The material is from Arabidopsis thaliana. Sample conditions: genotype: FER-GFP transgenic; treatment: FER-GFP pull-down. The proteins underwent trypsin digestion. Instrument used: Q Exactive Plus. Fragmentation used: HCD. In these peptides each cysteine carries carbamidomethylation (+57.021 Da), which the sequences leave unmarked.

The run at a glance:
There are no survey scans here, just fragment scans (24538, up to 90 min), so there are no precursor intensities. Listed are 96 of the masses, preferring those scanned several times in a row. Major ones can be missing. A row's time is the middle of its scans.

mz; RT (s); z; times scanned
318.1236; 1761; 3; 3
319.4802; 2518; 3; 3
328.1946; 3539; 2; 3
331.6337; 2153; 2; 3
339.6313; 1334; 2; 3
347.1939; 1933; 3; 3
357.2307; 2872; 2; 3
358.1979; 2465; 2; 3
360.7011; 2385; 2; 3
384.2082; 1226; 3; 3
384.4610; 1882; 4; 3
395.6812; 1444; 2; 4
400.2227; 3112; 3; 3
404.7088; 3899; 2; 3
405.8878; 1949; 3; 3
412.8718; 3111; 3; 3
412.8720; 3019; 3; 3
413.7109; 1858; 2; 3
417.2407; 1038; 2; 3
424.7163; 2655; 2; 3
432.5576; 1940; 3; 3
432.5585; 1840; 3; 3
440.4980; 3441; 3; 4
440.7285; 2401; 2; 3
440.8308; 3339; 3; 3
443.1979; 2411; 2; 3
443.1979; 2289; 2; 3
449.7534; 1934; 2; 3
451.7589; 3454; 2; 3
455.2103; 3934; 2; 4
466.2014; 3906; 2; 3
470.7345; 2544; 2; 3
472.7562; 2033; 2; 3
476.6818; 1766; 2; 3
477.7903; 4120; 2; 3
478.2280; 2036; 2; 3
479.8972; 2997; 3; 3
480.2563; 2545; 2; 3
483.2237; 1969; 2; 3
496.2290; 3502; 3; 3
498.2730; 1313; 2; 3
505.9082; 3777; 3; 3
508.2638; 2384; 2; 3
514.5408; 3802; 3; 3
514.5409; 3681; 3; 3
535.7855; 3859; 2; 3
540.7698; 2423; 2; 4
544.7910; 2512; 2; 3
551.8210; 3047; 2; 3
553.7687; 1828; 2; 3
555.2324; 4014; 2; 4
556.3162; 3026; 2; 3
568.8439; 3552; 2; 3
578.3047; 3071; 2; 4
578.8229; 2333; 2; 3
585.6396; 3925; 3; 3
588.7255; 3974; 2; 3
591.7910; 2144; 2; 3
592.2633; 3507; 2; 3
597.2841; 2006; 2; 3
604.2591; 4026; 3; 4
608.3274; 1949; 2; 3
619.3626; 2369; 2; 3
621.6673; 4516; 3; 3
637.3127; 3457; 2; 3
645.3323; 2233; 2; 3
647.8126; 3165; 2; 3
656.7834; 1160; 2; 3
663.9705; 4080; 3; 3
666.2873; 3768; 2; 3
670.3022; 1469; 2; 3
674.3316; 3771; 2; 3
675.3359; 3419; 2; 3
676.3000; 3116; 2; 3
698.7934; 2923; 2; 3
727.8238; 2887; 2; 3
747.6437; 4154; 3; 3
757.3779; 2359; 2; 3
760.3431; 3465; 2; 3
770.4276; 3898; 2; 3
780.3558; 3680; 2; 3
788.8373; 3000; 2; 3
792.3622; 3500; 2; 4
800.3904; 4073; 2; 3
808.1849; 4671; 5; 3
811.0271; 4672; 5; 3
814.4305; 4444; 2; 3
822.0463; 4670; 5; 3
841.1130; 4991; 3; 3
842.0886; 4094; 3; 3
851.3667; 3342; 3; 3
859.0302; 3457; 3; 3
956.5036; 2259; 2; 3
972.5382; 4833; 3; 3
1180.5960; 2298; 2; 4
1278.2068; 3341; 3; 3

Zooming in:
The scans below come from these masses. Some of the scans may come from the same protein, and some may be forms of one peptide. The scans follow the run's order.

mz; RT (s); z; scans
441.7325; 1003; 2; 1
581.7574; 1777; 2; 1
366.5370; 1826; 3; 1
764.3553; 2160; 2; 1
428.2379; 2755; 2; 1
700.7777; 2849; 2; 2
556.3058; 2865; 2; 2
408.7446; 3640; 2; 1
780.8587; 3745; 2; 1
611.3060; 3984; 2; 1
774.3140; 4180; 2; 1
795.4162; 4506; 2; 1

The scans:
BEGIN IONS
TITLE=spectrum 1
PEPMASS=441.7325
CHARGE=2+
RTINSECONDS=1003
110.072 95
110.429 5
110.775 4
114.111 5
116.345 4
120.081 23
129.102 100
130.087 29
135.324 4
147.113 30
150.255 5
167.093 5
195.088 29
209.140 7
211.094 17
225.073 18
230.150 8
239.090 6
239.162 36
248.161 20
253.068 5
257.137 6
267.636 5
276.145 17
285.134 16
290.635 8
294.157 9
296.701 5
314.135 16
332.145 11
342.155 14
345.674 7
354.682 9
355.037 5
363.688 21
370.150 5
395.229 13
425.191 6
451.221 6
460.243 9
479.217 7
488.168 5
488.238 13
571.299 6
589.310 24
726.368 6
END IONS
Call: GVHGHFTK
Confidence in the match: 0.98
Alternatives: none in contention
From: S-adenosylmethionine synthase 1 (SAM1, P23686) (or a close relative)
Explained peaks: y1 = 147.113; y2 = 248.161; y3 = 395.229; y5 = 589.310; y6 = 726.368; y6 2+ = 363.688; b3 = 294.157; b5 = 488.238; y1-NH3 = 130.087; y2-H2O = 230.150; y5-H2O = 571.299; y6-H2O 2+ = 354.682; b3-H2O = 276.145; a2 = 129.102; a5 = 460.243; int. HG-CO = 167.093; int. HG = 195.088; int. HF = 285.134; int. HGH = 332.145; int. GHF = 342.155; int. HGHF = 479.217; H immonium = 110.072; F immonium = 120.081

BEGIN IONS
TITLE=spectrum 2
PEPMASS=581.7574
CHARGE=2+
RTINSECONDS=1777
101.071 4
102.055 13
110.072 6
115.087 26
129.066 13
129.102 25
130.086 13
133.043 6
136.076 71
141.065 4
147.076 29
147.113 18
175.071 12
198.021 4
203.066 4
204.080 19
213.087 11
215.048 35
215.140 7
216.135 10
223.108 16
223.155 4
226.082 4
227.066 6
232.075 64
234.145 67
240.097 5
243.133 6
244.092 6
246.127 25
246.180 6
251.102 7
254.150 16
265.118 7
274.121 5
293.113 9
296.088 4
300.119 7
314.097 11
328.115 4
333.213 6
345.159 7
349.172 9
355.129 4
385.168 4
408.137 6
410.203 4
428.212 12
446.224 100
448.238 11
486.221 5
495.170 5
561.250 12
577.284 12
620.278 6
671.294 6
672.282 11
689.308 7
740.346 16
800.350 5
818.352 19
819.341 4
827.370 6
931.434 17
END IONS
Call: ACLEQDPDSK
Confidence in the match: 0.99
Alternatives: none in contention
From: S-adenosylmethionine synthase 1 (SAM1, P23686) (or a close relative)
Explained peaks: y1 = 147.113; y2 = 234.145; y3 = 349.172; y4 = 446.224; y5 = 561.250; y6 = 689.308; y7 = 818.352; y8 = 931.434; b2 = 232.075; b3 = 345.159; y1-H2O = 129.102; y1-NH3 = 130.086; y2-H2O = 216.135; y4-H2O = 428.212; y6-H2O = 671.294; y6-NH3 = 672.282; a2 = 204.080; int. DS-CO = 175.071; int. DS = 203.066; int. DP = 213.087; int. LE-CO = 215.140; int. LE = 243.133; int. QD = 244.092; int. CL-CO = 246.127; int. CL = 274.121; int. PDS = 300.119; int. DPD = 328.115; int. LEQD = 486.221; Q immonium = 101.071; E immonium = 102.055; C(cam) immonium = 133.043

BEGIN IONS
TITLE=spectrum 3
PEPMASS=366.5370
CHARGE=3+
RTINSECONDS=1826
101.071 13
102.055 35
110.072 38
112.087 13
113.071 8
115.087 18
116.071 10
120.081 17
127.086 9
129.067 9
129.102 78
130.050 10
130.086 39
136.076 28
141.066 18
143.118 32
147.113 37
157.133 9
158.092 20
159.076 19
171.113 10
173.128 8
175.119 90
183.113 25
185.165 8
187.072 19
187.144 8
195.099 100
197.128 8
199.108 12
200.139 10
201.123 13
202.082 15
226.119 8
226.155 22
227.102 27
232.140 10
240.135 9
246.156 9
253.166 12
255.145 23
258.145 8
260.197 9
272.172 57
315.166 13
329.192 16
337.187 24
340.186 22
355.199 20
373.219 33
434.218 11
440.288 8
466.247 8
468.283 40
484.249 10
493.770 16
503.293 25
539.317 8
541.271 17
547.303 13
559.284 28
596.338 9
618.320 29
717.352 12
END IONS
Call: KPELAGETPR
Confidence in the match: 0.99
Alternatives: none in contention
From: Septum site-determining protein minD homolog, chloroplastic (MIND1, Q9MBA2)
Explained peaks: y1 = 175.119; y2 = 272.172; y3 = 373.219; y5 = 559.284; b2 = 226.155; b3 = 355.199; b4 = 468.283; b5 = 539.317; b6 = 596.338; y1-NH3 = 158.092; y2-NH3 = 255.145; y4-H2O = 484.249; y5-H2O = 541.271; b3-H2O = 337.187; a4 = 440.288; int. PEL = 340.186; E immonium = 102.055; R-NH3 immonium = 112.087

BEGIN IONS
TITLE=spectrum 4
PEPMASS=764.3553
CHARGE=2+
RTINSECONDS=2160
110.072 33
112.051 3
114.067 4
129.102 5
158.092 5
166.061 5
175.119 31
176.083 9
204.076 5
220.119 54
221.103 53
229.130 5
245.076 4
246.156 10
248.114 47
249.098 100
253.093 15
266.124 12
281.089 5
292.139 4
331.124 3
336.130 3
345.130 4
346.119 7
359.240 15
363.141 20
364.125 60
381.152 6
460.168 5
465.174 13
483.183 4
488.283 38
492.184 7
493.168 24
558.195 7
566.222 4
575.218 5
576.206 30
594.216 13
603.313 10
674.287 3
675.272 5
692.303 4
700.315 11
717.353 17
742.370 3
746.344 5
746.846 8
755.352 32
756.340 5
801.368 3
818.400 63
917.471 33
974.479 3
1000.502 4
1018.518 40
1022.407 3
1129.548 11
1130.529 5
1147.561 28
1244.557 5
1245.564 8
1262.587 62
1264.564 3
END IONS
Call: QHDETVTNDEIAR
Confidence in the match: 0.99
Alternatives: none in contention
From: S-adenosylmethionine synthase 1 (SAM1, P23686) (or a close relative)
Explained peaks: y1 = 175.119; y2 = 246.156; y3 = 359.240; y4 = 488.283; y5 = 603.313; y6 = 717.353; y7 = 818.400; y8 = 917.471; y9 = 1018.518; y10 = 1147.561; y11 = 1262.587; b2 = 266.124; b3 = 381.152; y1-NH3 = 158.092; y2-NH3 = 229.130; y7-NH3 = 801.368; y9-H2O = 1000.502; y10-H2O = 1129.548; y10-NH3 = 1130.529; y11-NH3 = 1245.564; b2-H2O = 248.114; b2-NH3 = 249.098; b3-H2O = 363.141; b3-NH3 = 364.125; b4-H2O = 492.184; b4-NH3 = 493.168; b5-NH3 = 594.216; b6-H2O = 692.303; precursor-H2O 2+ = 755.352; int. DE = 245.076; int. HD = 253.093; int. TND = 331.124; int. TNDE = 460.168; int. HDET = 483.183; H immonium = 110.072

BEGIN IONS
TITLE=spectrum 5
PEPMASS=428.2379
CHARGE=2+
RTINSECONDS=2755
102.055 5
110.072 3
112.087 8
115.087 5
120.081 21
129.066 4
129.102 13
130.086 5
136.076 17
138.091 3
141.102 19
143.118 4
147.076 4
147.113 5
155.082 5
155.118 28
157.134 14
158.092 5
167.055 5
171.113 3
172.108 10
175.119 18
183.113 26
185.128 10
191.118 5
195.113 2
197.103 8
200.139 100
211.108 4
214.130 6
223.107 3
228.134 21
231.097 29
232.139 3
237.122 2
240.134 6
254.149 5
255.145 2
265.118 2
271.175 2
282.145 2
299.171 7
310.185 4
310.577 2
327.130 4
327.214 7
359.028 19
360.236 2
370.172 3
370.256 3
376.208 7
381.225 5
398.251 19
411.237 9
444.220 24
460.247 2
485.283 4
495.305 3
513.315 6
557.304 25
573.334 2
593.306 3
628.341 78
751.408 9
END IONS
Call: not identified

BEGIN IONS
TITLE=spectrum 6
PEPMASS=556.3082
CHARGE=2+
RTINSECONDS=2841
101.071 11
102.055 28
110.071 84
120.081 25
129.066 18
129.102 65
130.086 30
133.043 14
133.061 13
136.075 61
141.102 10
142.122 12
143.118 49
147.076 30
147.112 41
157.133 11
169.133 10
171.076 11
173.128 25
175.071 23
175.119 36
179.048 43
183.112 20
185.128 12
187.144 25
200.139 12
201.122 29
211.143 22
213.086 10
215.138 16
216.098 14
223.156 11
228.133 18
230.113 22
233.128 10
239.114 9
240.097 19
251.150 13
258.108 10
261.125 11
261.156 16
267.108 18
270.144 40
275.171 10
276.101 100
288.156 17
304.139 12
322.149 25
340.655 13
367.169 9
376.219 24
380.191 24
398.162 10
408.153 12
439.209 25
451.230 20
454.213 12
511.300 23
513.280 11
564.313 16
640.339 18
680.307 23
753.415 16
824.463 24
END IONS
Call: SSLAIEHLNK
Confidence in the match: 0.99
Alternatives: none in contention
From: ER membrane protein complex subunit 2 (AT9943_LOCUS10125, A0A7G2EFN1)
Explained peaks: y1 = 147.112; y2 = 261.156; y4 = 511.300; y5 = 640.339; y7 = 824.463; b2 = 175.071; b3 = 288.156; y1-H2O = 129.102; y1-NH3 = 130.086; b3-H2O = 270.144; a2 = 147.076; int. IEH = 380.191; int. AIEH = 451.230; E immonium = 102.055; H immonium = 110.071

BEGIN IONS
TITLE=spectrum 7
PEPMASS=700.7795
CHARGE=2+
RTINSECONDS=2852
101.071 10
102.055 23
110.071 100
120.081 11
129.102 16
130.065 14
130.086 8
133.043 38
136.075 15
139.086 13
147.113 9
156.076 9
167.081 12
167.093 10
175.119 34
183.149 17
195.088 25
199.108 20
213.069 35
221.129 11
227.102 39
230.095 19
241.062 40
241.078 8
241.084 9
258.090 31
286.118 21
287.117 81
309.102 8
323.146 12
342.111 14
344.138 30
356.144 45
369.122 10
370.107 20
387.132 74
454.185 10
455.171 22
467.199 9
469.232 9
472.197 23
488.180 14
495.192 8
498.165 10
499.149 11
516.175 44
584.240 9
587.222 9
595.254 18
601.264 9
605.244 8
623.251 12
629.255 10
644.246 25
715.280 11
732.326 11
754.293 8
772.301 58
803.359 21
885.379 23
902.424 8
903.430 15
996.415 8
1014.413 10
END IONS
Call: CPEEIGAGDQGHM
Confidence in the match: 0.99
Alternatives: none in contention
From: S-adenosylmethionine synthase 1 (SAM1, P23686)
Explained peaks: y2 = 287.117; y3 = 344.138; y4 = 472.197; y5 = 587.222; y6 = 644.246; y7 = 715.280; y8 = 772.301; y9 = 885.379; b2 = 258.090; b3 = 387.132; b4 = 516.175; b5 = 629.255; y4-H2O = 454.185; y4-NH3 = 455.171; y8-H2O = 754.293; y10-H2O = 996.415; b3-H2O = 369.122; b4-H2O = 498.165; a1 = 133.043; a2 = 230.095; a4 = 488.180; a5 = 601.264; int. GH-CO = 167.093; int. GH = 195.088; int. PE-CO = 199.108; int. PE = 227.102; int. QGH = 323.146; int. PEE = 356.144; int. PEEI = 469.232; Q immonium = 101.071; E immonium = 102.055; H immonium = 110.071

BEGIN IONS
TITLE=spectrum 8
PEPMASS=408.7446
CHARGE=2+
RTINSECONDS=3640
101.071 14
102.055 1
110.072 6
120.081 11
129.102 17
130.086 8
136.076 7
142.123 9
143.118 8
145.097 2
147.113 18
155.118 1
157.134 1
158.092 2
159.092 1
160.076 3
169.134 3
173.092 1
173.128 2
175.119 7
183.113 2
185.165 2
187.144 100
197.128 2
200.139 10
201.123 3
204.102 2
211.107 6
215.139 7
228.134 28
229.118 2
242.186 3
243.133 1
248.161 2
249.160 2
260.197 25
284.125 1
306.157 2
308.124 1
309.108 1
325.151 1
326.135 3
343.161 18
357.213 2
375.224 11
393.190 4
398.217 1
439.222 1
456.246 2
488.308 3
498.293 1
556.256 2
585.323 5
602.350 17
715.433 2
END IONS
Call: TINLDLK
Confidence in the match: 0.99
Alternatives: none in contention
From: S-adenosylmethionine synthase 1 (SAM1, P23686) (or a close relative)
Explained peaks: y1 = 147.113; y2 = 260.197; y3 = 375.224; y4 = 488.308; y5 = 602.350; y6 = 715.433; b2 = 215.139; y1-H2O = 129.102; y1-NH3 = 130.086; y2-H2O = 242.186; y3-H2O = 357.213; y5-NH3 = 585.323; b2-H2O = 197.128; a2 = 187.144; int. IN-CO = 200.139; int. LD-CO = 201.123; int. IN = 228.134; int. LD = 229.118; int. NLD = 343.161; int. INLD = 456.246

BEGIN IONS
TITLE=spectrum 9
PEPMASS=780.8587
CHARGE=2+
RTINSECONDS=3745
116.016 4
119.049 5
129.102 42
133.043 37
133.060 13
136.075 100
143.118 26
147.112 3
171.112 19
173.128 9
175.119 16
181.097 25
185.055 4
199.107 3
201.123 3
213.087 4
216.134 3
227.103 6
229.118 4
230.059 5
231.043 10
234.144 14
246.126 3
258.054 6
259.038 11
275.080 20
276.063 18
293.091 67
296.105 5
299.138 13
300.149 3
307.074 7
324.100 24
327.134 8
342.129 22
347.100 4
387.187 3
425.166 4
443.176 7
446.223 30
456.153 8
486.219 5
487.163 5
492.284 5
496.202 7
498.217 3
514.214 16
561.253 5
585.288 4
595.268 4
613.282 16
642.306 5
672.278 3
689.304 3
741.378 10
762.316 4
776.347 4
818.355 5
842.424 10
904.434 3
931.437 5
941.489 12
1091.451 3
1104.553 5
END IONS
Against scan 2, the neutral mass is about 398.20 Da heavier. Shared peaks include that scan's y1, y2, y4, y5, y6, y7 and y8.
Call: AVLDACLEQDPDSK
Confidence in the match: 0.90
Alternatives: none in contention
From: S-adenosylmethionine synthase 1 (SAM1, P23686) (or a close relative)
Explained peaks: y1 = 147.112; y2 = 234.144; y4 = 446.223; y5 = 561.253; y6 = 689.304; y7 = 818.355; y8 = 931.437; y9 = 1091.451; b2 = 171.112; y1-H2O = 129.102; y2-H2O = 216.134; y6-NH3 = 672.278; a2 = 143.118; C(cam) immonium = 133.043

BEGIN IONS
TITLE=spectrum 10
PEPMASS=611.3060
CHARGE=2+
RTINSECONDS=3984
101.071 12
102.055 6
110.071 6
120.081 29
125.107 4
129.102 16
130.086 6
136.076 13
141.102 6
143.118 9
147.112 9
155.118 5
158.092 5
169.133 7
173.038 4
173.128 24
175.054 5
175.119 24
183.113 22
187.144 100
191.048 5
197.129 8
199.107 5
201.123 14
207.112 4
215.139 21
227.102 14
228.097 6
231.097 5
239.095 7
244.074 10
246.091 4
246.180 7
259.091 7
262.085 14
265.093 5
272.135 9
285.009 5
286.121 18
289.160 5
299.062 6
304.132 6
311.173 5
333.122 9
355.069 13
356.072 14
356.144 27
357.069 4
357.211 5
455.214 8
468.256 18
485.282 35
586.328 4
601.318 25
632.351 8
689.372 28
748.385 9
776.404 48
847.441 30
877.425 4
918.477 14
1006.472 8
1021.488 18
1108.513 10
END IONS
Call: unassigned

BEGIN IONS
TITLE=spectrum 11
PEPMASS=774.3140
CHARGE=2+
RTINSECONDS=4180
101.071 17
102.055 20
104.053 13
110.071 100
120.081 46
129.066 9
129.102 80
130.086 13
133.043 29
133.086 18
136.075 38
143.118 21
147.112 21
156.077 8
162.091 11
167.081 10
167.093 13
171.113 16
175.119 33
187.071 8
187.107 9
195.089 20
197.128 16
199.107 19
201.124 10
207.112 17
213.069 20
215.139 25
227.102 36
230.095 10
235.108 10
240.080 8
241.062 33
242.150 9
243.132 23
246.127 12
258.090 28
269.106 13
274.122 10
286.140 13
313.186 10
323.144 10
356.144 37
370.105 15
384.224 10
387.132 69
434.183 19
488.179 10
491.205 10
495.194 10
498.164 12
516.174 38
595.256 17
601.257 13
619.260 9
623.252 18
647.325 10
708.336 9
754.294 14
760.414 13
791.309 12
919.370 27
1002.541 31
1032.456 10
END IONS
Relative to scan 7, the neutral mass is about 147.07 Da heavier. Recurring here: that scan's b2, b3 and b4. Moved by the same mass: that scan's y2 to 434.183 (y3 here), y3 to 491.205 (y4 here), y4 to 619.260 (y5 here), y6 to 791.309 (y7 here), y8 to 919.370 (y9 here).
Call: CPEEIGAGDQGHMF
Confidence in the match: 0.99
Alternatives: none in contention
From: S-adenosylmethionine synthase 1 (SAM1, P23686)
Explained peaks: y3 = 434.183; y4 = 491.205; y5 = 619.260; y7 = 791.309; y9 = 919.370; y10 = 1032.456; b2 = 258.090; b3 = 387.132; b4 = 516.174; b2-H2O = 240.080; b4-H2O = 498.164; a1 = 133.043; a2 = 230.095; a4 = 488.179; int. IGA = 242.150; int. QGH = 323.144; int. PEE = 356.144; Q immonium = 101.071; E immonium = 102.055; M immonium = 104.053; H immonium = 110.071; F immonium = 120.081

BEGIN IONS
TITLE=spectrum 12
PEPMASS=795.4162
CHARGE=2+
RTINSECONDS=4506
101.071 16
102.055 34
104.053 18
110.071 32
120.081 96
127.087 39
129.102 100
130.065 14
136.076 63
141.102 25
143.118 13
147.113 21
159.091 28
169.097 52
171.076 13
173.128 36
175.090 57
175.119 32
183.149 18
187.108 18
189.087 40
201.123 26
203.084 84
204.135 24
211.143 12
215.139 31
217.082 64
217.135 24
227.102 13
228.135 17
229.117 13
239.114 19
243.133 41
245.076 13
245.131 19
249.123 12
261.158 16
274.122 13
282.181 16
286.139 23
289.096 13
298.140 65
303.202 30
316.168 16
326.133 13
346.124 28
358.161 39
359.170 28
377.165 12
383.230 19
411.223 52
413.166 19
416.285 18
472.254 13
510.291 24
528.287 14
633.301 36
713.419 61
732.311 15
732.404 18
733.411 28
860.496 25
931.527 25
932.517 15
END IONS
Call: AMLEDVAFPAEIVGK
Confidence in the match: 0.99
Alternatives: none in contention
From: Small ribosomal subunit protein eS7x (RPS7C, Q8LD03)
Explained peaks: y1 = 147.113; y2 = 204.135; y3 = 303.202; y4 = 416.285; y7 = 713.419; y8 = 860.496; y9 = 931.527; b2 = 203.084; b3 = 316.168; y1-H2O = 129.102; y2-NH3 = 187.108; a2 = 175.090; int. DVA = 286.139; int. PAE = 298.140; int. LED = 358.161; int. PAEI = 411.223; int. PAEIV = 510.291; E immonium = 102.055; M immonium = 104.053; F immonium = 120.081

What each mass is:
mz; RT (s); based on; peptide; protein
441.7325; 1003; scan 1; GVHGHFTK; SAM1 (or a close relative)
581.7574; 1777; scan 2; ACLEQDPDSK; SAM1 (or a close relative)
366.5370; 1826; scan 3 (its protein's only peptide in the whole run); KPELAGETPR; MIND1 (rests on one peptide)
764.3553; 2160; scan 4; QHDETVTNDEIAR; SAM1 (or a close relative)
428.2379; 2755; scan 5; unknown; -
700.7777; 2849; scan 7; CPEEIGAGDQGHM; SAM1
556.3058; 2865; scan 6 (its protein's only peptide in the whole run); SSLAIEHLNK; ER membrane protein complex subunit 2 (A0A7G2EFN1) (rests on one peptide)
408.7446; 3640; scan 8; TINLDLK; SAM1 (or a close relative)
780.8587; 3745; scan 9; AVLDACLEQDPDSK; SAM1 (or a close relative)
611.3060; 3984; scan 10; unknown; -
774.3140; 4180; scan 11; CPEEIGAGDQGHMF; SAM1
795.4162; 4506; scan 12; AMLEDVAFPAEIVGK; RPS7C

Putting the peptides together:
- Scans 1, 2, 4, 7, 8, 9 and 11: 7 peptides of S-adenosylmethionine synthase 1 (SAM1, P23686). These scans cover residues 26-39, 106-127, 196-208 and 349-355 of its 393 residues. 5 of the peptides could also come from a close relative.